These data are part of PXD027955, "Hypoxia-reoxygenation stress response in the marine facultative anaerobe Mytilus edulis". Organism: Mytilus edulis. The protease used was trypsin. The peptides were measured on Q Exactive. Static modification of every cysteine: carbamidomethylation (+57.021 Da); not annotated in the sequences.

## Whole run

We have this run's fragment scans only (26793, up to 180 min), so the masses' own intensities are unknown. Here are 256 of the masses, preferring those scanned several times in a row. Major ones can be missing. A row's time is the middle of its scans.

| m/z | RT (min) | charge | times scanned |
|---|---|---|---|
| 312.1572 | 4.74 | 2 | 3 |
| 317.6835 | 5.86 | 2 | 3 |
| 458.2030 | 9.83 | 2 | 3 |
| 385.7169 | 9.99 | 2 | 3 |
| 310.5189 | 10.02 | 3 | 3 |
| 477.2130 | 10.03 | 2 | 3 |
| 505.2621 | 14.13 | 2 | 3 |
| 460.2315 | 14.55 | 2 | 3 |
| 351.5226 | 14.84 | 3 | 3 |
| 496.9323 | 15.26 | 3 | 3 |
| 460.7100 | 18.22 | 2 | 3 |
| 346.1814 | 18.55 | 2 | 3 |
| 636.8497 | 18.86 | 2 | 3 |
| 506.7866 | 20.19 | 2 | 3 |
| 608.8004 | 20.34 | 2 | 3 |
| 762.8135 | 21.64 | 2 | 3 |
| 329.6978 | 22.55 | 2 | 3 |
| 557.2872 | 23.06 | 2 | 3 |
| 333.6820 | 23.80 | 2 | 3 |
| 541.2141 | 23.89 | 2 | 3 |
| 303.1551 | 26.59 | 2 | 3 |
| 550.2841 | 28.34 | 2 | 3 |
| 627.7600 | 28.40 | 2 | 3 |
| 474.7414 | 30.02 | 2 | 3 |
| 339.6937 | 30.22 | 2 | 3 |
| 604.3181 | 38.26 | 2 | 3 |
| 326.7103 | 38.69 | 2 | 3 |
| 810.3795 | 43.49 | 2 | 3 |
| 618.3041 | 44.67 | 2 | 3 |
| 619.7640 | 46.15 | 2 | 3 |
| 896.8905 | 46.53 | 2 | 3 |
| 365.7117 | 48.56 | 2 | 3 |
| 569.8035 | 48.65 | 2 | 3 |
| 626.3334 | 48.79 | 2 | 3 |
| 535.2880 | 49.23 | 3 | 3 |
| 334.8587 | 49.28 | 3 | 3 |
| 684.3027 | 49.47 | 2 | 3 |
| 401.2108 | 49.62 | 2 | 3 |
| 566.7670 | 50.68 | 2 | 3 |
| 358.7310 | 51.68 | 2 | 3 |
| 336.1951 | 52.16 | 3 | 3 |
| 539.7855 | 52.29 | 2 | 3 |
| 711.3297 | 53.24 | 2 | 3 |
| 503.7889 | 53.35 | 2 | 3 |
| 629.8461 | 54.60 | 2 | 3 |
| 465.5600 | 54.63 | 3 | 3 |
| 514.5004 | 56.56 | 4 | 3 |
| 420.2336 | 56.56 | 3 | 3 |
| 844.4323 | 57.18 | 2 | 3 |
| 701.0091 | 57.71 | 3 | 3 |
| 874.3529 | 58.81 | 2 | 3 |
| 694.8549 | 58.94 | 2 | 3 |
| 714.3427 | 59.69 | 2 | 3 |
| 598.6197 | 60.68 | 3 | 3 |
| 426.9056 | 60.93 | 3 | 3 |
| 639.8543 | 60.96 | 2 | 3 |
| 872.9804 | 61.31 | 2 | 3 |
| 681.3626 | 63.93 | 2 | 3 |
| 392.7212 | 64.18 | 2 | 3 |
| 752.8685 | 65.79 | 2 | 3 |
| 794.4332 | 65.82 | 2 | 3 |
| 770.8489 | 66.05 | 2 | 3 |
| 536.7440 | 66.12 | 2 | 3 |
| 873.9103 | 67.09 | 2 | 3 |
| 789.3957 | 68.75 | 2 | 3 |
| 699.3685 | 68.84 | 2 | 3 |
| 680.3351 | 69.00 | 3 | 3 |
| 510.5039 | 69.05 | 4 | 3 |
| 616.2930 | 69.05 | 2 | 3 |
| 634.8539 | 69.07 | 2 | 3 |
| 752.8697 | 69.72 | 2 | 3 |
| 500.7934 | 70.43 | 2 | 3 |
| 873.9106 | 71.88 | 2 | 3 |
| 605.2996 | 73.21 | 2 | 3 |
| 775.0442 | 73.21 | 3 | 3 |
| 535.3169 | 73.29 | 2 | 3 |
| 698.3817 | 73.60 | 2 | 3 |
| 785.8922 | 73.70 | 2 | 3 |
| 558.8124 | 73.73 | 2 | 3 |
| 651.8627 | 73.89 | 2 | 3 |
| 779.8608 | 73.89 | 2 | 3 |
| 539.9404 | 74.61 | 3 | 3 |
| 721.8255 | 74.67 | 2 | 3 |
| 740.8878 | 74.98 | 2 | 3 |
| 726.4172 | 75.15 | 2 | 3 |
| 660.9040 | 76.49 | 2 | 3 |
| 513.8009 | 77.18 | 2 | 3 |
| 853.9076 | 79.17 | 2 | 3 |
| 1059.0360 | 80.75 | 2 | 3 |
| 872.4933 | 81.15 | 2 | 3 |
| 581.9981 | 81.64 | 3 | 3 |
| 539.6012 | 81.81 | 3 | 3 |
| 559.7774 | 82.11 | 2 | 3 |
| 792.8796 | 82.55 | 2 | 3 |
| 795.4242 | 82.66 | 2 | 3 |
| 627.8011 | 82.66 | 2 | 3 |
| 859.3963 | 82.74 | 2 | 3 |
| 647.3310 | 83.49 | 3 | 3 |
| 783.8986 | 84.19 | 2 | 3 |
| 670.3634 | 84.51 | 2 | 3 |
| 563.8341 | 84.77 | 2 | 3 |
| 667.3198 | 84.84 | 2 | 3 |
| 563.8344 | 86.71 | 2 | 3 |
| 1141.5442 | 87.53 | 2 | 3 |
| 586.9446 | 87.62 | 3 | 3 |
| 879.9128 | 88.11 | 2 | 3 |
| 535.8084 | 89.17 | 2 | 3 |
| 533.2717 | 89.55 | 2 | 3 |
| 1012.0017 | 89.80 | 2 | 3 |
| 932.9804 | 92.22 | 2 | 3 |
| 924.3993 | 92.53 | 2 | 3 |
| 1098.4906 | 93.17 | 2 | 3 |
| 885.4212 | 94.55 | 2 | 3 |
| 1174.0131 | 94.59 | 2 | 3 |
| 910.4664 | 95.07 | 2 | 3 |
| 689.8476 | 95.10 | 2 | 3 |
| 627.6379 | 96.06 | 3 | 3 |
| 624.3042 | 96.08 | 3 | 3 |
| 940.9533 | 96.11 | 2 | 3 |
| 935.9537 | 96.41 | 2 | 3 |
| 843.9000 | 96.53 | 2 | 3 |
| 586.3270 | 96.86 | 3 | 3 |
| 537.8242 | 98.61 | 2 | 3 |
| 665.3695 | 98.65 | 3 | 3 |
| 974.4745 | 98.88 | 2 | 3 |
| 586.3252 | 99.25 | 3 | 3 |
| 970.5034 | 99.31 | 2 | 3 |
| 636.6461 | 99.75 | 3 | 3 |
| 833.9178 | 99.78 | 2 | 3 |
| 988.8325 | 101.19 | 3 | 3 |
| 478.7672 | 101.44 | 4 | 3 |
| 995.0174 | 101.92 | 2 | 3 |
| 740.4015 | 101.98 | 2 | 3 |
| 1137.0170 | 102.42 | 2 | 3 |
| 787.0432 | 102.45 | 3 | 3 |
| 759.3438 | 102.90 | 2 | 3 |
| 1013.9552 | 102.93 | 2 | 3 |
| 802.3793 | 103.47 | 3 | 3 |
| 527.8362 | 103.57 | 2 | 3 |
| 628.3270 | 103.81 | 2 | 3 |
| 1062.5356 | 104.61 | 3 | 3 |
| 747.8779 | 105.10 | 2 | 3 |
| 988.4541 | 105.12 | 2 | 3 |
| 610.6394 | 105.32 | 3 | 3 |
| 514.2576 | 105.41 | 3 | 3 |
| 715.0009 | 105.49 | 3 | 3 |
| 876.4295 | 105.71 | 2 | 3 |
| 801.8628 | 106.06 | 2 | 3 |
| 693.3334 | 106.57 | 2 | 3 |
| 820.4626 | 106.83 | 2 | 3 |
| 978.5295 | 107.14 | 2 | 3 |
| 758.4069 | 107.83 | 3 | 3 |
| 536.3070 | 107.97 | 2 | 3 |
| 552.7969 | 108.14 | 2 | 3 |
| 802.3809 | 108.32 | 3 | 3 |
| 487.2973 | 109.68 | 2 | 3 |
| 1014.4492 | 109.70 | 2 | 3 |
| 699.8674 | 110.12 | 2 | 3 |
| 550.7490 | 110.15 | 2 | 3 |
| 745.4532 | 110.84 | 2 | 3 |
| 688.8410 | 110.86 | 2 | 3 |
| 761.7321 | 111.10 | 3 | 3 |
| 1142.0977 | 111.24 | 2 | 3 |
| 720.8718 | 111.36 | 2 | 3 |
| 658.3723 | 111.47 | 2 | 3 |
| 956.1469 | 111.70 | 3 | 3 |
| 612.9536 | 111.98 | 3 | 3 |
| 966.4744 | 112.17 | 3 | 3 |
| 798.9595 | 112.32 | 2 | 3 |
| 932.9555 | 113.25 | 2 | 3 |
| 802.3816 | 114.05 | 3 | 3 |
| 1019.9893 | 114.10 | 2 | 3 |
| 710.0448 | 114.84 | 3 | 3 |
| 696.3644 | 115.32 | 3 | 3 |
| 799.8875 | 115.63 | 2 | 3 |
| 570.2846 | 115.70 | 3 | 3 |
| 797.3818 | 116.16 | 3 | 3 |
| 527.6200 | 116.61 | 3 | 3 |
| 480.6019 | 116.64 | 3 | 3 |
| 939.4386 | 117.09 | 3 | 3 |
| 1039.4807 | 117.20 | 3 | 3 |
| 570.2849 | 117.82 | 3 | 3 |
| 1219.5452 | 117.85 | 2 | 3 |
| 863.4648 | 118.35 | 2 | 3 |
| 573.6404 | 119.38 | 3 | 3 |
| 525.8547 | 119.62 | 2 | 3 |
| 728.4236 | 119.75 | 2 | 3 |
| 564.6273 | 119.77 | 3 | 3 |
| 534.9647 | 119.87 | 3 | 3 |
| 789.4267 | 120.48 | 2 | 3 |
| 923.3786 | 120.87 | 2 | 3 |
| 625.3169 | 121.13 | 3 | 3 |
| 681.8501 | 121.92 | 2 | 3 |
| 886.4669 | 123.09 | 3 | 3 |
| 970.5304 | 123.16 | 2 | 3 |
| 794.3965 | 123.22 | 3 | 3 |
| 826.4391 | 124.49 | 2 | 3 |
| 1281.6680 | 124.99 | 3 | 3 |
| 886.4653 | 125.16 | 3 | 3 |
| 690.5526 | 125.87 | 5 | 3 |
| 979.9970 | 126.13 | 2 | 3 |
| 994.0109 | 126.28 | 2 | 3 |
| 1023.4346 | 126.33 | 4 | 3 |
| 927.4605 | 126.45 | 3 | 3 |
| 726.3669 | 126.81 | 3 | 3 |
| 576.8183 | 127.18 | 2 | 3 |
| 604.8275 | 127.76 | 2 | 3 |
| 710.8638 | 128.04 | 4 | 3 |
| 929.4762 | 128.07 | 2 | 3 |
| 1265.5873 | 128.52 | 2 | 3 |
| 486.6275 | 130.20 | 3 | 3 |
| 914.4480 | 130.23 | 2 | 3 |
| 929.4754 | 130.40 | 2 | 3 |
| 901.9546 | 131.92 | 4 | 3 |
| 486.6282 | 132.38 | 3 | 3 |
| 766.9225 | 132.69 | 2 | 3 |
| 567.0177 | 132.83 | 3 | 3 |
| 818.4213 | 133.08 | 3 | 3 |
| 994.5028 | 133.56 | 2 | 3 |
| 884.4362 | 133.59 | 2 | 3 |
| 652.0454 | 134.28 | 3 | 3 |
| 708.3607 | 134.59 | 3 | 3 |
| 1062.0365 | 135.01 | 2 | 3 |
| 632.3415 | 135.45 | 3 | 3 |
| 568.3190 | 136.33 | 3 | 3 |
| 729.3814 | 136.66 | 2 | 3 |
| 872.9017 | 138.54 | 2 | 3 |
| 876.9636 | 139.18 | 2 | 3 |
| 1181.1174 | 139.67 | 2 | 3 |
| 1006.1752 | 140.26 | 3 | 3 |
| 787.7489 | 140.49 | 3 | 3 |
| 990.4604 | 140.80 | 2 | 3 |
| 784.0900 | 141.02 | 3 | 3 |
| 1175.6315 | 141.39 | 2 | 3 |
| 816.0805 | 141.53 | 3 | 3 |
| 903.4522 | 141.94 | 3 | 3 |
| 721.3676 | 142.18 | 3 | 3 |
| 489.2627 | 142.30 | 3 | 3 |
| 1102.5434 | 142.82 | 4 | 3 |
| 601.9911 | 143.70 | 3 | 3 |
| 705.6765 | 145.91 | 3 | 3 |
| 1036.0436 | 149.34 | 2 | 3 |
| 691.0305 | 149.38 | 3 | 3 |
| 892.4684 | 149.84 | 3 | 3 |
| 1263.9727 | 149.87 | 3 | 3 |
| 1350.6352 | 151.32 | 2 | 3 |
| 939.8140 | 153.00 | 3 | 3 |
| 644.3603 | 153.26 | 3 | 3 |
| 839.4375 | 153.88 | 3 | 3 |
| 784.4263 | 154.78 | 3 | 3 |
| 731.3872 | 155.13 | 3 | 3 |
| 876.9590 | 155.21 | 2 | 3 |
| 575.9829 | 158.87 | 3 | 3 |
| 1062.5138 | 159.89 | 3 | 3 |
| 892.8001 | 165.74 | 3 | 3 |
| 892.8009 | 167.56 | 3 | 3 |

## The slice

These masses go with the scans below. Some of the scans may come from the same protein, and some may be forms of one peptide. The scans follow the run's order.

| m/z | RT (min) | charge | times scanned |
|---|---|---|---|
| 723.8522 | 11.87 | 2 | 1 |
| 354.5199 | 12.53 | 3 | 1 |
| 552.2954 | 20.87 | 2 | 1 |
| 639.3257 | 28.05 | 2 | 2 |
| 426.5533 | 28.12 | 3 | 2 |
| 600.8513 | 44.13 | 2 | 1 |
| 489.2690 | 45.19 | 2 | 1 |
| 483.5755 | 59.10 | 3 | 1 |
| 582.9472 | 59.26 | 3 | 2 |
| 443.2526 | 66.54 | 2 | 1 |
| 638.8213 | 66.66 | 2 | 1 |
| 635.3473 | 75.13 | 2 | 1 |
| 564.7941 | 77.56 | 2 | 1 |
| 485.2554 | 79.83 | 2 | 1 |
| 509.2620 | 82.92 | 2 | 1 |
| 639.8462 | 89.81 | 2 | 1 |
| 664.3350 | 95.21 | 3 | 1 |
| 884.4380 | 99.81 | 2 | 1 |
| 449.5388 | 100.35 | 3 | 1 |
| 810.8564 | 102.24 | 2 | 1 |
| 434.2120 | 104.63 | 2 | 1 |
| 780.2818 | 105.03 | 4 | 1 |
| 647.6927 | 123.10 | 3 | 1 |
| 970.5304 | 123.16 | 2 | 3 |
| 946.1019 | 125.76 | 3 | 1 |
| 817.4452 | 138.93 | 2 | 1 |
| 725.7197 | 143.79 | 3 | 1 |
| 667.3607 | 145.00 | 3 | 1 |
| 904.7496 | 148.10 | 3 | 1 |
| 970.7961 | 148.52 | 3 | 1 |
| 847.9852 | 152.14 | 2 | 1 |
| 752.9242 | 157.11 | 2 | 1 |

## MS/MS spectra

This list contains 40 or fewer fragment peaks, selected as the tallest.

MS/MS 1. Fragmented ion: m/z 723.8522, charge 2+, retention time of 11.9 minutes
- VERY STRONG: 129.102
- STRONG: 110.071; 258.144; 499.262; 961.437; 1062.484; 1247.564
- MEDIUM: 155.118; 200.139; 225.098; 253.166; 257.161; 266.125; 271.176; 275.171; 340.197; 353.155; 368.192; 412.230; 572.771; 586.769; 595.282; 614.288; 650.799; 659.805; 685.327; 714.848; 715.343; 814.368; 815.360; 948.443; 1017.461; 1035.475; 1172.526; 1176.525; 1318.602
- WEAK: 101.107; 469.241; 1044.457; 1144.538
Fragment assignments: y2 (275.171), y3 (412.230), y4 (499.262), y5 (614.288), y6 (685.327), y7 (814.368), y8 (961.437), y9 (1062.484), y10 (1176.525), y11 (1247.564), y12 (1318.602), y12^2+ (659.805), b2 (200.139), b3 (271.176), b9 (948.443), b10 (1035.475), b11 (1172.526), b11^2+ (586.769), b12^2+ (650.799), y1-H2O (129.102), y2-H2O (257.161), y2-NH3 (258.144), b3-H2O (253.166), b4-NH3 (368.192), b5-NH3 (469.241), b10-H2O (1017.461), a1 (101.107), a11 (1144.538), precursor-H2O^2+ (714.848), precursor-NH3^2+ (715.343), internal-SH (225.098), internal-HQ (266.125), internal-SHQ (353.155), immonium H (110.071)
Candidates, best first:
- KAANTFEADSHQK (prob. 99%)
From: Dolichyl-diphosphooligosaccharide--protein glycosyltransferase subunit 2 (MEDL_56107, A0A8S3UP20)

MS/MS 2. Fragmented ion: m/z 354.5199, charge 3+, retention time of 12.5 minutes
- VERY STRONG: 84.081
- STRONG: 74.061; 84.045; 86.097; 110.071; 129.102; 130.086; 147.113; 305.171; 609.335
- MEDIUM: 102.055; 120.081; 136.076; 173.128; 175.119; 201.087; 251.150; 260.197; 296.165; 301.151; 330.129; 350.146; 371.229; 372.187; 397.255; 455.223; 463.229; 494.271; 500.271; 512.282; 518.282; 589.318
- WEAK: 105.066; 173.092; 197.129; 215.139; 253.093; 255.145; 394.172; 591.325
Fragment assignments: y1 (147.113), y1^2+ (74.061), y2 (260.197), y4 (518.282), y5 (589.318), b3 (301.151), b4 (372.187), y1-H2O (129.102), y1-NH3 (130.086), y3-H2O (371.229), y4-H2O (500.271), b5-H2O (455.223), internal-AEE (330.129), immonium E-H2O (84.045), immonium K-NH3 (84.081), immonium L/I (86.097), immonium E (102.055)
Candidates, best first:
- KGDATAEEIK (prob. 99%)
From: 60S ribosomal protein L13 (MEDL_4024, A0A8S3PX76)

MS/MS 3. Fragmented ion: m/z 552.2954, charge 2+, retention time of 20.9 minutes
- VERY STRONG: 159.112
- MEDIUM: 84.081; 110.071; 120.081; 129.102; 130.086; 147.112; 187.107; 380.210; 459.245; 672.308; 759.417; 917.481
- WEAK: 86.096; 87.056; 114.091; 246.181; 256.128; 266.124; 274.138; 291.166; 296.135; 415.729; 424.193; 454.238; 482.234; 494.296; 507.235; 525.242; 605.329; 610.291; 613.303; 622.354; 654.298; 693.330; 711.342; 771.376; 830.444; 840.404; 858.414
Fragment assignments: y1 (147.112), y2 (246.181), y4 (494.296), y5 (622.354), y6 (759.417), y6^2+ (380.210), y7 (830.444), y7^2+ (415.729), y8 (917.481), y8^2+ (459.245), b2 (187.107), b3 (274.138), b5 (482.234), b6 (610.291), b7 (711.342), b8 (858.414), y1-H2O (129.102), y1-NH3 (130.086), y5-NH3 (605.329), b3-H2O (256.128), b7-H2O (693.330), b8-H2O (840.404), a2 (159.112), a5 (454.238), internal-HQ (266.124), internal-SAH (296.135), internal-SAHQ (424.193), immonium K-NH3 (84.081), immonium H (110.071), immonium F (120.081)
Candidates, best first:
- SVSAHQTFVK (prob. 99%)
From: Dolichyl-diphosphooligosaccharide--protein glycosyltransferase subunit 2 (MEDL_56107, A0A8S3UP20)

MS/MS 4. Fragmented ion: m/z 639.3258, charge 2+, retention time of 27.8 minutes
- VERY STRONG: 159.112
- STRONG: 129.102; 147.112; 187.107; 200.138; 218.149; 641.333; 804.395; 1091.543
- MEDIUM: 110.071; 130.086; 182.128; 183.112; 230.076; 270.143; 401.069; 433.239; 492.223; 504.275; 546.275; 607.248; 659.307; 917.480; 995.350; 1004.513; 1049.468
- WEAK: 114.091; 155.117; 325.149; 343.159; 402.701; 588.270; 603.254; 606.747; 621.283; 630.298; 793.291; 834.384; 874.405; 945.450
Fragment assignments: y1 (147.112), y2 (218.149), y5 (433.239), y6 (504.275), y7 (641.333), y8 (804.395), y8^2+ (402.701), y9 (917.480), y10 (1004.513), y11 (1091.543), y11^2+ (546.275), b2 (187.107), y1-H2O (129.102), y1-NH3 (130.086), y2-H2O (200.138), b4-H2O (343.159), a2 (159.112), immonium H (110.071)
Candidates, best first:
- SVSSLYHASGAAK (prob. 99%)
From: Dolichyl-diphosphooligosaccharide--protein glycosyltransferase subunit 2 (MEDL_56107, A0A8S3UP20)

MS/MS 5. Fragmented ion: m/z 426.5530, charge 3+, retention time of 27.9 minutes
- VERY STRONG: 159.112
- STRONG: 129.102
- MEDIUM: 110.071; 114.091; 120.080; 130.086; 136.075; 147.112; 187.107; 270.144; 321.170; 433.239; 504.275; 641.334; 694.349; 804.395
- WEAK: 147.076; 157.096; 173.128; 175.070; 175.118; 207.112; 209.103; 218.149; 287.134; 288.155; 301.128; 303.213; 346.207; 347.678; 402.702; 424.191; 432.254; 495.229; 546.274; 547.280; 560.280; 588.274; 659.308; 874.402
The same neutral mass as scan 4, in a different charge state and at about the same time. The peaks in common include that scan's y1, y2, y5, y6, y7, y8, y8^2+ and y11^2+.
Fragment assignments: y1 (147.112), y2 (218.149), y4 (346.207), y5 (433.239), y6 (504.275), y7 (641.334), y7^2+ (321.170), y8 (804.395), y8^2+ (402.702), y11^2+ (546.274), b2 (187.107), y1-H2O (129.102), y1-NH3 (130.086), a2 (159.112), internal-SS-CO (147.076), internal-SS (175.070), internal-HA (209.103), internal-SSL-H2O (270.144), internal-ASGA (287.134), internal-SSL (288.155), internal-YH (301.128), immonium H (110.071), immonium Y (136.075)
Candidates, best first:
- SVSSLYHASGAAK (prob. 99%)
From: Dolichyl-diphosphooligosaccharide--protein glycosyltransferase subunit 2 (MEDL_56107, A0A8S3UP20)

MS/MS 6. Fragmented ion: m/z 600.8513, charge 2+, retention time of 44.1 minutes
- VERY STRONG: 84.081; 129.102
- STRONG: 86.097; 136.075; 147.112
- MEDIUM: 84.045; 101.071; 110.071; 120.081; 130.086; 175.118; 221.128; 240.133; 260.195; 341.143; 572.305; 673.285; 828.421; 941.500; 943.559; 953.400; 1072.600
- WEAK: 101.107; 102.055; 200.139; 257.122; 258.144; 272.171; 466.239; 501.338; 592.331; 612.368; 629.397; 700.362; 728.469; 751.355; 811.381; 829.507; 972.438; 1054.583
Fragment assignments: y1 (147.112), y2 (260.195), y4 (501.338), y5 (629.397), y6 (728.469), y7 (829.507), y8 (943.559), y9 (1072.600), b2 (258.144), b5 (572.305), b6 (700.362), b7 (828.421), b8 (941.500), b9 (1054.583), y1-H2O (129.102), y1-NH3 (130.086), y5-NH3 (612.368), b2-H2O (240.133), b7-NH3 (811.381), a1 (101.107), precursor-NH3^2+ (592.331), internal-QQ (257.122), immonium E-H2O (84.045), immonium K-NH3 (84.081), immonium L/I (86.097), immonium Q (101.071), immonium E (102.055)
Candidates, best first:
- KENTVQQLLK (prob. 99%)
From: Mitochondria-eating protein C-terminal domain-containing protein (MEDL_22146, A0A8S3RSP8)

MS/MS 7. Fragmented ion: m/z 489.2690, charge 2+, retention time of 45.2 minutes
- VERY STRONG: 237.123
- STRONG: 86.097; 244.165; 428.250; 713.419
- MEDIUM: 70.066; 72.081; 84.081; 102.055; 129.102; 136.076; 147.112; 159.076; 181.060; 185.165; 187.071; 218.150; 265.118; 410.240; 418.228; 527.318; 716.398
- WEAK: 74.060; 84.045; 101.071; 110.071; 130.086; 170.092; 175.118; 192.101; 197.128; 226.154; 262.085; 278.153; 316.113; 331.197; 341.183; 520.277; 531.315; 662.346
Fragment assignments: y1 (147.112), y2 (244.165), y3 (331.197), y4 (428.250), y5 (527.318), y7 (713.419), b2 (265.118), y1-H2O (129.102), y1-NH3 (130.086), y2-H2O (226.154), y4-H2O (410.240), a1 (74.060), a2 (237.123), internal-VP (197.128), immonium P (70.066), immonium V (72.081), immonium K-NH3 (84.081), immonium Y (136.076)
Candidates, best first:
- TYSVVPSPK (prob. 99%)
From: Tubulin beta chain (MEDL_7407, A0A8S3QAI2)

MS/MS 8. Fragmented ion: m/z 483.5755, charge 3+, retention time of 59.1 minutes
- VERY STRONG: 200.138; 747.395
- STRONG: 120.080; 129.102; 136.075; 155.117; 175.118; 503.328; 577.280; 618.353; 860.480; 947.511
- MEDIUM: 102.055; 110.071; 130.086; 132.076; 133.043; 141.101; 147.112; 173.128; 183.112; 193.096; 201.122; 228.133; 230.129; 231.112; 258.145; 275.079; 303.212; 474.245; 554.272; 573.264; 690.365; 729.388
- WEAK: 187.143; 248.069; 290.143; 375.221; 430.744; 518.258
Fragment assignments: y1 (175.118), y2 (303.212), y4 (503.328), y5 (618.353), y6 (747.395), y7 (860.480), y7^2+ (430.744), y8 (947.511), y9^2+ (554.272), b2 (228.133), y6-H2O (729.388), a2 (200.138), internal-SI-CO (173.128), internal-SI-H2O (183.112), internal-SI (201.122), internal-CS (248.069), internal-NC (275.079), immonium E (102.055), immonium C(cam) (133.043)
Candidates, best first:
- NINCSIEDSLKR (prob. 99%)
From: hydroxymethylglutaryl-CoA lyase (MEDL_30552, A0A8S3SFH5)

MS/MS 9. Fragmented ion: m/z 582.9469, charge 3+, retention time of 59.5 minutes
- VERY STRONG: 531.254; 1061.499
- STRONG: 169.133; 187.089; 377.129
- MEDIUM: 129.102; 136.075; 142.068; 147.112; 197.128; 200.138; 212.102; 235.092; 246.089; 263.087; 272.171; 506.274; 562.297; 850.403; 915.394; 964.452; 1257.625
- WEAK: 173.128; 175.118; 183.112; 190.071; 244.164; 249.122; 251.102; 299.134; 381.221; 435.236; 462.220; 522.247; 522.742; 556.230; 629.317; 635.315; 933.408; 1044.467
Fragment assignments: y1 (147.112), y3 (435.236), y4 (506.274), y5 (635.315), y7 (850.403), y8 (964.452), y9 (1061.499), y9^2+ (531.254), y11 (1257.625), y11^2+ (629.317), b2 (263.087), b3 (377.129), y1-H2O (129.102), y9-NH3 (1044.467), y9-H2O^2+ (522.247), y9-NH3^2+ (522.742), a2 (235.092), internal-PV-CO (169.133), internal-PV (197.128), internal-PN (212.102), internal-MN (246.089), internal-PNS (299.134), internal-PNSQE (556.230)
Candidates, best first:
- MMNIPVPNSQEACKK (prob. 99%)
From: Dolichyl-diphosphooligosaccharide--protein glycosyltransferase subunit 2 (MEDL_56107, A0A8S3UP20)

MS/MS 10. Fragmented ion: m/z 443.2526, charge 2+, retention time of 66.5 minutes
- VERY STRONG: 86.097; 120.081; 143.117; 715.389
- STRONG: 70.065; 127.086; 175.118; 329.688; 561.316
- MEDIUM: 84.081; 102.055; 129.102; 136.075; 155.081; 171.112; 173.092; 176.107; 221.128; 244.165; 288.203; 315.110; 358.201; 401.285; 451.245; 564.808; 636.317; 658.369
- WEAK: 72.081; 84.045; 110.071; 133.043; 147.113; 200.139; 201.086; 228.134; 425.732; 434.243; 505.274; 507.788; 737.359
Fragment assignments: y1 (175.118), y2 (288.203), y3 (401.285), y4 (561.316), y5 (658.369), y5^2+ (329.688), y6 (715.389), y6^2+ (358.201), b2 (171.112), b3 (228.134), a2 (143.117), a3 (200.139), precursor-H2O^2+ (434.243), internal-GP-CO (127.086), internal-GP (155.081), internal-GPC (315.110), immonium P (70.065), immonium L/I (86.097), immonium C(cam) (133.043)
Candidates, best first:
- GLGPCLLR (prob. 99%)
From: SLC25A2_15 (MEDL_43792, A0A8S3TBP2)

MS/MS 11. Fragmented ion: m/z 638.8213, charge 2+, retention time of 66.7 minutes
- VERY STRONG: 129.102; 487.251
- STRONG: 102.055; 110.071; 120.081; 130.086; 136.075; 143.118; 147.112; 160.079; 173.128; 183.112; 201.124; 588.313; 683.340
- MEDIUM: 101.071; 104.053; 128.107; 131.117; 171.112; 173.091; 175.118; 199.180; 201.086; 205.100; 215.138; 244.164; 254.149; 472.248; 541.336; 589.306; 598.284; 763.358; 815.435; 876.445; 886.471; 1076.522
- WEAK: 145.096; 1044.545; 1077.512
Fragment assignments: y1 (147.112), y4 (487.251), y6 (763.358), y7 (876.445), y9 (1076.522), b2 (201.124), y1-H2O (129.102), y1-NH3 (130.086), y5-H2O (598.284), b2-H2O (183.112), b3-H2O (254.149), a2 (173.128), a3 (244.164), immonium E (102.055), immonium F (120.081)
Candidates, best first:
- VTAEIFEPNEK (prob. 90%)
From: Oxysterol-binding protein (MEDL_12000, A0A8S3QKK4)

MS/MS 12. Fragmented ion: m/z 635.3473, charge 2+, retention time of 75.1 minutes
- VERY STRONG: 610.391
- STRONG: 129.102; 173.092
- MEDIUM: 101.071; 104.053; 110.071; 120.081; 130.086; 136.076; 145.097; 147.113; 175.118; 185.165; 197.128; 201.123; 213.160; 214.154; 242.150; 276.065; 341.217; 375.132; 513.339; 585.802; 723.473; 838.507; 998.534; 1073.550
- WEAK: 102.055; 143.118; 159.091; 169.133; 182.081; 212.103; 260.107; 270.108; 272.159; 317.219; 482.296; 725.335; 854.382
Fragment assignments: y1 (147.113), y3 (317.219), y5 (513.339), y6 (610.391), y7 (723.473), y8 (838.507), y9 (998.534), b2 (173.092), b3 (272.159), y1-H2O (129.102), y1-NH3 (130.086), a2 (145.097), internal-VCD (375.132)
Candidates, best first:
- TAVCDIPPVGLK (prob. 99%)
From: Tubulin beta chain (MEDL_7407, A0A8S3QAI2)

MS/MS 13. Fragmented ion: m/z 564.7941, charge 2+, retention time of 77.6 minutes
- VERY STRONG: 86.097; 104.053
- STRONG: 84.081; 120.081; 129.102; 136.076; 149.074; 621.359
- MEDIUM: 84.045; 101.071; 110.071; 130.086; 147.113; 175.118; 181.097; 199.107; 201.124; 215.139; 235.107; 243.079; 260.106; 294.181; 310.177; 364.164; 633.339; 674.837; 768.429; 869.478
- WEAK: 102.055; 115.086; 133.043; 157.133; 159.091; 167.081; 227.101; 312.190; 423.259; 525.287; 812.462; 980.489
Fragment assignments: y1 (147.113), y2 (310.177), y3 (423.259), y5 (621.359), y6 (768.429), y7 (869.478), b2 (260.106), y1-H2O (129.102), y1-NH3 (130.086), b2-NH3 (243.079), internal-PT-H2O (181.097), internal-PT (199.107), internal-TL (215.139), internal-PTL-H2O (294.181), internal-PTL (312.190), immonium Q-NH3 (84.045), immonium K-NH3 (84.081), immonium L/I (86.097), immonium Q (101.071), immonium M (104.053), immonium F (120.081), immonium Y (136.076)
Candidates, best first:
- MQTFPTLYK (prob. 99%)
From: SLC25A2_15 (MEDL_43792, A0A8S3TBP2)

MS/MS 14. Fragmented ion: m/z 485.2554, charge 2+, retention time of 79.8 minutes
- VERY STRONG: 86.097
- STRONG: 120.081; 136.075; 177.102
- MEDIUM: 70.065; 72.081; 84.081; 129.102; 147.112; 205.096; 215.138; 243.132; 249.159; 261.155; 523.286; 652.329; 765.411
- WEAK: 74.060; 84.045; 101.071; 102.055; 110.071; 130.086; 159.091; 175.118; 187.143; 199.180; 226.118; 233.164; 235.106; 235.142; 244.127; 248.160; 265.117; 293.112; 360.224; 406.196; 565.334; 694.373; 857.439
Fragment assignments: y1 (147.112), y2 (261.155), y3 (360.224), y4 (523.286), y5 (652.329), y6 (765.411), b2 (205.096), y1-H2O (129.102), y1-NH3 (130.086), y2-NH3 (244.127), a2 (177.102), internal-LE-CO (215.138), internal-LE (243.132), internal-EY-CO (265.117), internal-EY (293.112), internal-LEY (406.196), immonium V (72.081), immonium E-H2O (84.045), immonium K-NH3 (84.081), immonium L/I (86.097), immonium E (102.055), immonium F (120.081), immonium Y (136.075)
Candidates, best first:
- GFLEYVNK (prob. 99%)
From: Tyrosine-protein phosphatase non-receptor type 9 (MEDL_13964, A0A8S3QRH1)

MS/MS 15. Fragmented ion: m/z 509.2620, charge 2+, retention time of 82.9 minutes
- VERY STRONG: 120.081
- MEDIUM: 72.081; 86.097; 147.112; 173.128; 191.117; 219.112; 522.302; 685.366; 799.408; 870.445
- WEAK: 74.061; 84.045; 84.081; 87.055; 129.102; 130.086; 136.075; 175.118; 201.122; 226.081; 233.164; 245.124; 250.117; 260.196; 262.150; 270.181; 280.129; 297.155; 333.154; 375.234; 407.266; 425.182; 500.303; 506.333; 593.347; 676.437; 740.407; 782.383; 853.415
Fragment assignments: y1 (175.118), y2 (262.150), y3 (375.234), y4 (522.302), y5 (685.366), y6 (799.408), y7 (870.445), b2 (219.112), b3 (333.154), y2-NH3 (245.124), y6-NH3 (782.383), y7-NH3 (853.415), a2 (191.117), internal-LS-CO (173.128), internal-LS (201.122), internal-NYF (425.182), immonium L/I (86.097), immonium N (87.055), immonium F (120.081), immonium Y (136.075)
Candidates, best first:
- FANYFLSR (prob. 99%)
From: Dolichyl-diphosphooligosaccharide--protein glycosyltransferase subunit 2 (MEDL_56107, A0A8S3UP20)

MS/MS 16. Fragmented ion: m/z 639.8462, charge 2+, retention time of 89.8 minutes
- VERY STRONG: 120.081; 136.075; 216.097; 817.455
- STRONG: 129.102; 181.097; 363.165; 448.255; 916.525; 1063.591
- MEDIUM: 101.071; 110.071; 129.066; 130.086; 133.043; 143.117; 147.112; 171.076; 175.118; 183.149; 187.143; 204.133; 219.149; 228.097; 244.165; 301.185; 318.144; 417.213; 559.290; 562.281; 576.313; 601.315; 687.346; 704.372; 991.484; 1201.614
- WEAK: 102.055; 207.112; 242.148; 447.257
Fragment assignments: y1 (147.112), y2 (244.165), y3 (301.185), y4 (448.255), y5 (576.313), y6 (704.372), y7 (817.455), y8 (916.525), y9 (1063.591), b2 (216.097), b3 (363.165), y1-H2O (129.102), y1-NH3 (130.086), y5-NH3 (559.290), y6-NH3 (687.346), internal-LQ (242.148), immonium Q (101.071), immonium F (120.081)
Candidates, best first:
- TNFVLQQFGPK (prob. 99%)
From: Uncharacterized protein (MEDL_55867, A0A8S3UIQ6)

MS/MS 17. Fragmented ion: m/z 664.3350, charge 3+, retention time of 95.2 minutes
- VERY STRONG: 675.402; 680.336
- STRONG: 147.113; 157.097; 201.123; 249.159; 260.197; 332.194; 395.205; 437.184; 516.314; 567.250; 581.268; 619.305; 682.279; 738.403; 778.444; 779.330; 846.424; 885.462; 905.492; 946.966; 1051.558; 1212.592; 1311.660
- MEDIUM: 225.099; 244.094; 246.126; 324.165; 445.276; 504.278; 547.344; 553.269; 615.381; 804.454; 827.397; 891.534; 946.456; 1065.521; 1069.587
Fragment assignments: y1 (147.113), y2 (260.197), y5 (547.344), y7 (675.402), y9 (905.492), y10 (1065.521), y11 (1212.592), y12 (1311.660), y18^2+ (946.456), b2 (157.097), b7 (680.336), internal-GAD (244.094), internal-SHV (324.165)
Candidates, best first:
- VGADLSHVFCTEGASTVIK (prob. 99%)
From: ATP-dependent (S)-NAD(P)H-hydrate dehydratase (MEDL_22262, A0A8S3RT37)

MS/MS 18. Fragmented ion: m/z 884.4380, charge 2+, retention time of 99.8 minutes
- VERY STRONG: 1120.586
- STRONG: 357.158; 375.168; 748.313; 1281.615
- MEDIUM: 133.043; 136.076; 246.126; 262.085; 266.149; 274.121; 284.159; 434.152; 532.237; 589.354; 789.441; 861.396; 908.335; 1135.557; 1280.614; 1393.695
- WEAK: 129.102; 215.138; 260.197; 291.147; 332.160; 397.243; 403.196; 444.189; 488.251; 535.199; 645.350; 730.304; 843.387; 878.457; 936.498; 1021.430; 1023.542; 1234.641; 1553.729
Fragment assignments: -
Candidates, best first: no reliable match

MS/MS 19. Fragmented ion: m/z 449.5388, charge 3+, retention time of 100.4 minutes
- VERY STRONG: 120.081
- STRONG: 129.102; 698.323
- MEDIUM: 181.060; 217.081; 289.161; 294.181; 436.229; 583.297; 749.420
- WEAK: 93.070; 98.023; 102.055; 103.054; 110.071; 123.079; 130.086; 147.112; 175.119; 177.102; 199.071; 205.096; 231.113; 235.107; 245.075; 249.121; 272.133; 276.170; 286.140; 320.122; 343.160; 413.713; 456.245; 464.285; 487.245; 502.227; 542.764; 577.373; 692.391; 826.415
Fragment assignments: y1 (175.119), y2 (289.161), y3 (436.229), y4 (583.297), y5 (698.323), y6 (826.415), y6^2+ (413.713), y7^2+ (487.245), b2 (245.075), y2-NH3 (272.133), y8-H2O^2+ (542.764), a2 (217.081), internal-FK (276.170), immonium E (102.055), immonium F (120.081)
Candidates, best first:
- DEEFKDFFNR (prob. 99%)
From: 15-hydroxyprostaglandin dehydrogenase [NAD(+)] (MEDL_52598, A0A8S3UDK5)

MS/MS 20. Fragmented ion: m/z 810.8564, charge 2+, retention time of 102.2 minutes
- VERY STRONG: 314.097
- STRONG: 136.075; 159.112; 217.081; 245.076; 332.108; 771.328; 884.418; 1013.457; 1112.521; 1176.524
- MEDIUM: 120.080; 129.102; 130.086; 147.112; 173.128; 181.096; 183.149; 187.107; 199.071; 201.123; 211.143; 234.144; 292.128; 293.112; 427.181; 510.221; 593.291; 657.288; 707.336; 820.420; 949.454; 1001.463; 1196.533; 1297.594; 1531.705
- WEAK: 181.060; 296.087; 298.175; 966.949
Fragment assignments: y1 (147.112), y2 (234.144), y4 (510.221), y5 (657.288), y6 (771.328), y7 (884.418), y8 (1013.457), y9 (1176.524), b2 (245.076), b3 (332.108), y1-H2O (129.102), y1-NH3 (130.086), y5-CH4SO (593.291), y6-CH4SO (707.336), y7-CH4SO (820.420), y8-CH4SO (949.454), y9-CH4SO (1112.521), b3-H2O (314.097), b4-H2O (427.181), a2 (217.081), internal-SL-CO (173.128), internal-SL (201.123), internal-YE (293.112), immonium F (120.080), immonium Y (136.075)
Candidates, best first:
- DESLYEINFM(ox)ESK (prob. 99%)
From: Dolichyl-diphosphooligosaccharide--protein glycosyltransferase subunit 2 (MEDL_56107, A0A8S3UP20)

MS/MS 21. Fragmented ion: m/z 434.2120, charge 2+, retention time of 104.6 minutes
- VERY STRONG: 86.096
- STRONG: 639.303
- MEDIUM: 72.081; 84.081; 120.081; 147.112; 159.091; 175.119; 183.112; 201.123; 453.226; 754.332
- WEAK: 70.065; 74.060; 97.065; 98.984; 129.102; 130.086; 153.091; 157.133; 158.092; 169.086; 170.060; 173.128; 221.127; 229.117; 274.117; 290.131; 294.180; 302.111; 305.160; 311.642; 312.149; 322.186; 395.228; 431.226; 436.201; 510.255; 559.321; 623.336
Fragment assignments: y1 (147.112), y2 (294.180), y3 (395.228), y4 (510.255), b2 (229.117), y1-H2O (129.102), y1-NH3 (130.086), y5-NH3^2+ (311.642), a2 (201.123), immonium T (74.060), immonium K-NH3 (84.081), immonium L/I (86.096), immonium F (120.081)
Candidates, best first:
- DIEDTFK (prob. 85%)
From: SUEL-type lectin domain-containing protein (MEDL_26337, A0A8S3S1N8)

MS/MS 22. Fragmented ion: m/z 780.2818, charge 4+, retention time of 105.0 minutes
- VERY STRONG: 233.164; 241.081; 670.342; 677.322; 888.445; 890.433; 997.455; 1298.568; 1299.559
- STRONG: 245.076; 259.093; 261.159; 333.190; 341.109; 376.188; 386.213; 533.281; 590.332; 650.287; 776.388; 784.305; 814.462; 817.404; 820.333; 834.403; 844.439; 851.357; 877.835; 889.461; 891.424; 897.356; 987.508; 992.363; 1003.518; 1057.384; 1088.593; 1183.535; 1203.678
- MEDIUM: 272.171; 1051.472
Fragment assignments: -
Candidates, best first: no reliable match

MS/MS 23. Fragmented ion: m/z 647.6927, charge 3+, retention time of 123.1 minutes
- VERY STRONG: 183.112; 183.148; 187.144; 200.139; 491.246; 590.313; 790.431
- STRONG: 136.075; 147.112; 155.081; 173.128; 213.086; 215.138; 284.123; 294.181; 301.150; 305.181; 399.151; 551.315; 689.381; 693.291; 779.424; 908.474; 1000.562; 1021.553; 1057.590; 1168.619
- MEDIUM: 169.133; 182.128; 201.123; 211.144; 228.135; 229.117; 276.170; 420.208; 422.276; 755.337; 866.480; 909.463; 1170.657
Fragment assignments: y1 (147.112), y3 (305.181), y4 (420.208), y5 (491.246), y6 (590.313), y7 (689.381), y8 (790.431), y10 (1000.562), y11 (1057.590), b3 (301.150), y2-H2O (200.139), y2-NH3 (201.123), b3-NH3 (284.123)
Candidates, best first:
- VSNLMGAPLGPLTVVADSAK with an M+1 precursor (prob. 98%)
From: Dolichyl-diphosphooligosaccharide--protein glycosyltransferase subunit 2 (MEDL_56107, A0A8S3UP20)

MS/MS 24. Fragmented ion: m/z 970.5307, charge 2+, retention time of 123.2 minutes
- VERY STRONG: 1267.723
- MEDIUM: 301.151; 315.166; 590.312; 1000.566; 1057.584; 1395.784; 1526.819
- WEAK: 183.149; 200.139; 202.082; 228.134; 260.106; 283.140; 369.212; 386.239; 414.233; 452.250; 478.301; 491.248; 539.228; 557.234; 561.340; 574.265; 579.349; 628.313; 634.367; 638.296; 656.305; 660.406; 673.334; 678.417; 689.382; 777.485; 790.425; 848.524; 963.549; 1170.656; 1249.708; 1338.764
Fragment assignments: y5 (491.248), y6 (590.312), y7 (689.382), y8 (790.425), y10 (1000.566), y11 (1057.584), y12 (1170.656), y13 (1267.723), y13^2+ (634.367), y14 (1338.764), y15 (1395.784), y16 (1526.819), b3 (301.151), b4 (414.233), b7 (673.334), y2-H2O (200.139), y13-H2O (1249.708), b3-H2O (283.140), b7-NH3 (656.305), a4 (386.239), internal-SN (202.082), internal-NL (228.134), internal-MGA (260.106), internal-SNL (315.166), internal-GPLT (369.212), internal-PLGPL (478.301), internal-PLGPLT (579.349)
Candidates, best first:
- VSNLMGAPLGPLTVVADSAK (prob. 99%)
From: Dolichyl-diphosphooligosaccharide--protein glycosyltransferase subunit 2 (MEDL_56107, A0A8S3UP20)

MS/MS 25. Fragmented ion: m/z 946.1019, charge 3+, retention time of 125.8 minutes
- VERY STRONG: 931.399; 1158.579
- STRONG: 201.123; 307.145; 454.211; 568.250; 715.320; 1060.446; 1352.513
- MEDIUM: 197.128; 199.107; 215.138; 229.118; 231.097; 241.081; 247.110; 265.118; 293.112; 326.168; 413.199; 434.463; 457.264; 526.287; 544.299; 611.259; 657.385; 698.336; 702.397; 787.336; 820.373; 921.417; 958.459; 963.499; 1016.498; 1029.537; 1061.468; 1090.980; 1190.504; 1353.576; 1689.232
Fragment assignments: -
Candidates, best first: no reliable match

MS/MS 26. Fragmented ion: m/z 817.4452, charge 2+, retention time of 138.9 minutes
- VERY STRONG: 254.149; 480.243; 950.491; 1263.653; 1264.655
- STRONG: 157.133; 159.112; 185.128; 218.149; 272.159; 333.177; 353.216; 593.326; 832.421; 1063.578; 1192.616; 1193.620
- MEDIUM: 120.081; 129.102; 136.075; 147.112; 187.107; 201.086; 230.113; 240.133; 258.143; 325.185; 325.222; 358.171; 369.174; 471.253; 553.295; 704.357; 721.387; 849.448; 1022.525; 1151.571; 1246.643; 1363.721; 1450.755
Fragment assignments: y1 (147.112), y2 (218.149), y3 (333.177), y4 (480.243), y5 (593.326), y6 (721.387), y7 (849.448), y8 (950.491), y9 (1063.578), y10 (1192.616), y11 (1263.653), b2 (185.128), b3 (272.159), y1-H2O (129.102), y6-NH3 (704.357), y7-NH3 (832.421), b3-H2O (254.149), b4-H2O (353.216), b6-H2O (553.295), a2 (157.133), internal-SV-CO (159.112), internal-SV (187.107), internal-AE (201.086), internal-TQ (230.113), internal-SVA-H2O (240.133), internal-SVA (258.143), internal-TQQ (358.171), internal-LTQQ (471.253), immonium F (120.081), y10 isotope (1193.620), y11 isotope (1264.655)
Candidates, best first:
- ALSVAELTQQIFDAK (prob. 99%)
From: Tubulin beta chain (MEDL_7407, A0A8S3QAI2)

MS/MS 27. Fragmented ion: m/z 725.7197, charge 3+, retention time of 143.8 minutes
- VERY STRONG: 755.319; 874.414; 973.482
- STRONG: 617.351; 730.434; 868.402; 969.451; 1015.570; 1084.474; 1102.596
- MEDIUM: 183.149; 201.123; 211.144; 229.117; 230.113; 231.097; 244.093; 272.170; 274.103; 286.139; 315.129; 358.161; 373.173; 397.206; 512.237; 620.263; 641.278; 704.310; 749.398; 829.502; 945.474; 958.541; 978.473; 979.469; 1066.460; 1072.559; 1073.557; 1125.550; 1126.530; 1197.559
Fragment assignments: y5 (617.351), y6 (730.434), y7 (829.502), y8 (958.541), y9 (1015.570), y10 (1102.596), b6 (704.310), b8 (874.414), b9 (973.482), b10 (1072.559), internal-SGE (274.103), internal-GEV (286.139), internal-DEL (358.161), internal-VSGE (373.173), b10 isotope (1073.557)
Candidates, best first:
- KTTEDELGVVSGEVIEDILK with an M+1 precursor (prob. 90%)
From: chitin synthase (MEDL_31899, A0A8S3SGY3)

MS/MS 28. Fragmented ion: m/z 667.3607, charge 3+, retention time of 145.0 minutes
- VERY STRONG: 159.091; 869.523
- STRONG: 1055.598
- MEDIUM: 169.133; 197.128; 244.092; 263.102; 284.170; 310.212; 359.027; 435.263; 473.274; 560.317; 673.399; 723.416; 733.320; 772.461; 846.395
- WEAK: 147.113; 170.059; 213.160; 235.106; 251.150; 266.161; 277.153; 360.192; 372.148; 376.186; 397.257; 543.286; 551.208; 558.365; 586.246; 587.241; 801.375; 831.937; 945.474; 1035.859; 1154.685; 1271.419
Fragment assignments: y1 (147.113), y2 (284.170), y3 (397.257), y4 (560.317), y5 (673.399), y6 (772.461), y7 (869.523), y7^2+ (435.263), y8 (1055.598), y9 (1154.685), b3 (244.092), b4 (372.148), b6 (586.246), b7 (733.320), b8 (846.395), b9 (945.474), y2-H2O (266.161), y4-NH3 (543.286), internal-PV-CO (169.133), internal-PV (197.128), internal-IV (213.160), internal-DF-CO (235.106), internal-LH (251.150), internal-DF (263.102), internal-LY (277.153), internal-PVL (310.212), internal-DFI (376.186), internal-PVLY (473.274), internal-PVLYLH (723.416), immonium W (159.091)
Candidates, best first:
- AGDQVDFIVWPVLYLHK (prob. 99%)
From: Mitochondria-eating protein C-terminal domain-containing protein (MEDL_22146, A0A8S3RSP8)

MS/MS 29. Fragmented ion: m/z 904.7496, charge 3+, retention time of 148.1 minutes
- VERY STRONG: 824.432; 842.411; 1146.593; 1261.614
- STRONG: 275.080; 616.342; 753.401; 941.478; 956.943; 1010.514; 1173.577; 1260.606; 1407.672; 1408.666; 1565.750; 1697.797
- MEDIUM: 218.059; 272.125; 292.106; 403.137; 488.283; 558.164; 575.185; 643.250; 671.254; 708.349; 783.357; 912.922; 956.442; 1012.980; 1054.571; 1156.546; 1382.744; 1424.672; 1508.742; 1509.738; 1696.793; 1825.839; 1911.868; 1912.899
Fragment assignments: y4 (488.283), y5 (616.342), y6 (753.401), y7 (824.432), y8 (1010.514), y9 (1173.577), y10 (1260.606), y11 (1407.672), y12 (1508.742), y13 (1565.750), y14 (1696.793), y16^2+ (912.922), y17 (1911.868), y17^2+ (956.442), y18^2+ (1012.980), b2 (218.059), b3 (275.080), b4 (403.137), b6 (575.185), y9-NH3 (1156.546), b6-NH3 (558.164), b7-NH3 (671.254), b8-H2O (783.357), y17^2+ isotope (956.943), y10 isotope (1261.614), y11 isotope (1408.666), y12 isotope (1509.738), y14 isotope (1697.797)
Candidates, best first:
- CGGQGDLLSGAMGTFSYWAHQAIER (prob. 99%)
From: ATP-dependent (S)-NAD(P)H-hydrate dehydratase (MEDL_22262, A0A8S3RT37)

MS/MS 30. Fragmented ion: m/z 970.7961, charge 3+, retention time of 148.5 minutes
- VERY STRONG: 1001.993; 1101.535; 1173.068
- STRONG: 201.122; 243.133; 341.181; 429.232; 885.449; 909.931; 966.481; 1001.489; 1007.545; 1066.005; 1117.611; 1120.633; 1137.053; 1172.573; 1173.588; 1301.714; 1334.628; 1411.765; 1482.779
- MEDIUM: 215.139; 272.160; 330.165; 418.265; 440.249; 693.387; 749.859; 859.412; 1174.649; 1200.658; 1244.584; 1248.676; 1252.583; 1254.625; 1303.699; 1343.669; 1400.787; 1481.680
Fragment assignments: y11^2+ (749.859), y16^2+ (1001.489), y17^2+ (1066.005), y18^2+ (1101.535), y19^2+ (1137.053), y20^2+ (1172.573), y21^2+ (1252.583), b2 (243.133), y11-NH3 (1481.680), a2 (215.139), y16^2+ isotope (1001.993), y20^2+ isotope (1173.068)
Candidates, best first:
- IEYCAAAEALTFAPEEFREFFNQR with an M+1 precursor (prob. 90%)
From: chitin synthase (MEDL_31899, A0A8S3SGY3)

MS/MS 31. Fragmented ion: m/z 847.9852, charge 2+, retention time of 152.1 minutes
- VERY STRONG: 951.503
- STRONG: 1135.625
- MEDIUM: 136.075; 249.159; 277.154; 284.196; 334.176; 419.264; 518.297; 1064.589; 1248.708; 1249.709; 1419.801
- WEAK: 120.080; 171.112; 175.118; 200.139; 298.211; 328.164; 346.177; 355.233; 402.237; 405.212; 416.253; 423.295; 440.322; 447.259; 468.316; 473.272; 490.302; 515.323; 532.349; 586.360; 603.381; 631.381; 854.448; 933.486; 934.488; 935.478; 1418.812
Fragment assignments: y1 (175.118), y7 (854.448), y8 (951.503), y9 (1064.589), y10 (1135.625), y11 (1248.708), y13 (1418.812), b2 (277.154), b3 (334.176), b4 (447.259), b6 (631.381), y8-H2O (933.486), a2 (249.159), a4 (419.264), a6 (603.381), internal-LG (171.112), internal-LGL (284.196), internal-LLA (298.211), internal-PTF-H2O (328.164), internal-PTF (346.177), internal-GLLA (355.233), immonium F (120.080), immonium Y (136.075), y11 isotope (1249.709)
Candidates, best first:
- YLGLLAIPTFLFGNR (prob. 99%)
From: Dolichyl-diphosphooligosaccharide--protein glycosyltransferase subunit 2 (MEDL_56107, A0A8S3UP20)

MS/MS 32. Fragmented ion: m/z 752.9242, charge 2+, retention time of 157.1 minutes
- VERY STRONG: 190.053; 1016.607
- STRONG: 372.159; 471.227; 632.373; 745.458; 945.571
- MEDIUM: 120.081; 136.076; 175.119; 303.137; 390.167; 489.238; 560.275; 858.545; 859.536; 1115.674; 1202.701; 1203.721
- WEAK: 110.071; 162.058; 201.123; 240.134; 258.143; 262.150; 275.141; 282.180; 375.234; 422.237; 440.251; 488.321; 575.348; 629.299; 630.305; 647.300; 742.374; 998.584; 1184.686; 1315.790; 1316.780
Fragment assignments: y1 (175.119), y2 (262.150), y3 (375.234), y4 (488.321), y5 (575.348), y6 (632.373), y7 (745.458), y8 (858.545), y9 (945.571), y10 (1016.607), y11 (1115.674), y12 (1202.701), y13 (1315.790), b1 (190.053), b2 (303.137), b3 (390.167), b4 (489.238), b5 (560.275), b6 (647.300), y10-H2O (998.584), y12-H2O (1184.686), b3-H2O (372.159), b4-H2O (471.227), b6-H2O (629.299), b7-H2O (742.374), a1 (162.058), a2 (275.141), internal-LS (201.123), internal-SVA-H2O (240.134), internal-SVA (258.143)
Candidates, best first:
- (ac)-M(ox)LSVASLLGSLLSR (prob. 99%)
From: ATP-dependent (S)-NAD(P)H-hydrate dehydratase (MEDL_22262, A0A8S3RT37)

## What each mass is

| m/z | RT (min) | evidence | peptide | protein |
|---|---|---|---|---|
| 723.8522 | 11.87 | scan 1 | KAANTFEADSHQK | Dolichyl-diphosphooligosaccharide--protein glycosyltransferase subunit 2 (A0A8S3UP20) |
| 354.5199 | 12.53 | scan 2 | KGDATAEEIK | 60S ribosomal protein L13 (A0A8S3PX76) |
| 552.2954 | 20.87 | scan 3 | SVSAHQTFVK | Dolichyl-diphosphooligosaccharide--protein glycosyltransferase subunit 2 (A0A8S3UP20) |
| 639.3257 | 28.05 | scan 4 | SVSSLYHASGAAK | Dolichyl-diphosphooligosaccharide--protein glycosyltransferase subunit 2 (A0A8S3UP20) |
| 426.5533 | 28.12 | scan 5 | SVSSLYHASGAAK | Dolichyl-diphosphooligosaccharide--protein glycosyltransferase subunit 2 (A0A8S3UP20) |
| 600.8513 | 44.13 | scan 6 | KENTVQQLLK | Mitochondria-eating protein C-terminal domain-containing protein (A0A8S3RSP8) |
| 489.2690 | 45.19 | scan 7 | TYSVVPSPK | Tubulin beta chain (A0A8S3QAI2) |
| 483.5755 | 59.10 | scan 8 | NINCSIEDSLKR | hydroxymethylglutaryl-CoA lyase (A0A8S3SFH5) |
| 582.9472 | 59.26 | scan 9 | MMNIPVPNSQEACKK | Dolichyl-diphosphooligosaccharide--protein glycosyltransferase subunit 2 (A0A8S3UP20) |
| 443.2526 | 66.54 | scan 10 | GLGPCLLR | SLC25A2_15 (A0A8S3TBP2) |
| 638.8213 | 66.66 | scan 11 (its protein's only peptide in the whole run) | VTAEIFEPNEK | Oxysterol-binding protein (A0A8S3QKK4) (rests on one peptide) |
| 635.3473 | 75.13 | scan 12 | TAVCDIPPVGLK | Tubulin beta chain (A0A8S3QAI2) |
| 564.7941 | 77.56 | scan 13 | MQTFPTLYK | SLC25A2_15 (A0A8S3TBP2) |
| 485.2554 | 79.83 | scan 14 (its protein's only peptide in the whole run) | GFLEYVNK | Tyrosine-protein phosphatase non-receptor type 9 (A0A8S3QRH1) (rests on one peptide) |
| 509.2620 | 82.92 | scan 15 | FANYFLSR | Dolichyl-diphosphooligosaccharide--protein glycosyltransferase subunit 2 (A0A8S3UP20) |
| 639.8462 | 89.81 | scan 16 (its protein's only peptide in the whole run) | TNFVLQQFGPK | Uncharacterized protein (A0A8S3UIQ6) (rests on one peptide) |
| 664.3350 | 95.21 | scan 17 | VGADLSHVFCTEGASTVIK | ATP-dependent (S)-NAD(P)H-hydrate dehydratase (A0A8S3RT37) |
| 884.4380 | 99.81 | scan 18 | unlabelled | - |
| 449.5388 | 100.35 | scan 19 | DEEFKDFFNR | 15-hydroxyprostaglandin dehydrogenase [NAD(+)] (A0A8S3UDK5) |
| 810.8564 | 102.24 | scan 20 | DESLYEINFM(ox)ESK | Dolichyl-diphosphooligosaccharide--protein glycosyltransferase subunit 2 (A0A8S3UP20) |
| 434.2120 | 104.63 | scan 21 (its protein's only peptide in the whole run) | DIEDTFK | SUEL-type lectin domain-containing protein (A0A8S3S1N8) (rests on one peptide) |
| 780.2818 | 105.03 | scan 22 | unlabelled | - |
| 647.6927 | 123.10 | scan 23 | VSNLMGAPLGPLTVVADSAK with an M+1 precursor | Dolichyl-diphosphooligosaccharide--protein glycosyltransferase subunit 2 (A0A8S3UP20) |
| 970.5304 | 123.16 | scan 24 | VSNLMGAPLGPLTVVADSAK | Dolichyl-diphosphooligosaccharide--protein glycosyltransferase subunit 2 (A0A8S3UP20) |
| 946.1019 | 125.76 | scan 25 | unlabelled | - |
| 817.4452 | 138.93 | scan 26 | ALSVAELTQQIFDAK | Tubulin beta chain (A0A8S3QAI2) |
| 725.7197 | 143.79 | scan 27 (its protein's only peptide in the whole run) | KTTEDELGVVSGEVIEDILK with an M+1 precursor | chitin synthase (A0A8S3SGY3) (rests on one peptide) |
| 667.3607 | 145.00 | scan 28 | AGDQVDFIVWPVLYLHK | Mitochondria-eating protein C-terminal domain-containing protein (A0A8S3RSP8) |
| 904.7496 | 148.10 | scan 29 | CGGQGDLLSGAMGTFSYWAHQAIER | ATP-dependent (S)-NAD(P)H-hydrate dehydratase (A0A8S3RT37) |
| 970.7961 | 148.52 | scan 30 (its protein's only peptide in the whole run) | IEYCAAAEALTFAPEEFREFFNQR with an M+1 precursor | chitin synthase (A0A8S3SGY3) (rests on one peptide) |
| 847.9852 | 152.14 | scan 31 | YLGLLAIPTFLFGNR | Dolichyl-diphosphooligosaccharide--protein glycosyltransferase subunit 2 (A0A8S3UP20) |
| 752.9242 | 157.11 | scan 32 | (ac)-M(ox)LSVASLLGSLLSR | ATP-dependent (S)-NAD(P)H-hydrate dehydratase (A0A8S3RT37) |

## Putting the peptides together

- Scans 1, 3, 4, 5, 9, 15, 20, 23, 24 and 31: 8 peptides of Dolichyl-diphosphooligosaccharide--protein glycosyltransferase subunit 2 (MEDL_56107, A0A8S3UP20). These scans cover residues 59-73, 82-94, 232-239, 288-307, 325-337, 402-414, 429-438 and 584-598 of its 612 residues.
- Scans 6 and 28: 2 peptides of Mitochondria-eating protein C-terminal domain-containing protein (MEDL_22146, A0A8S3RSP8). These scans cover residues 80-89 and 296-312 of its 327 residues.
- Scans 7, 12 and 26: 3 peptides of Tubulin beta chain (MEDL_7407, A0A8S3QAI2). These scans cover residues 166-174, 283-297 and 351-362 of its 449 residues.
- Scans 10 and 13: 2 peptides of SLC25A2_15 (MEDL_43792, A0A8S3TBP2). These scans cover residues 66-74 and 303-310 of its 337 residues.
- Scans 17, 29 and 32: 3 peptides of ATP-dependent (S)-NAD(P)H-hydrate dehydratase (MEDL_22262, A0A8S3RT37). These scans cover residues 1-14, 85-103 and 257-281 of its 338 residues.
- Scans 27 and 30: 2 peptides of chitin synthase (MEDL_31899, A0A8S3SGY3). These scans cover residues 440-463 and 665-684 of its 1001 residues.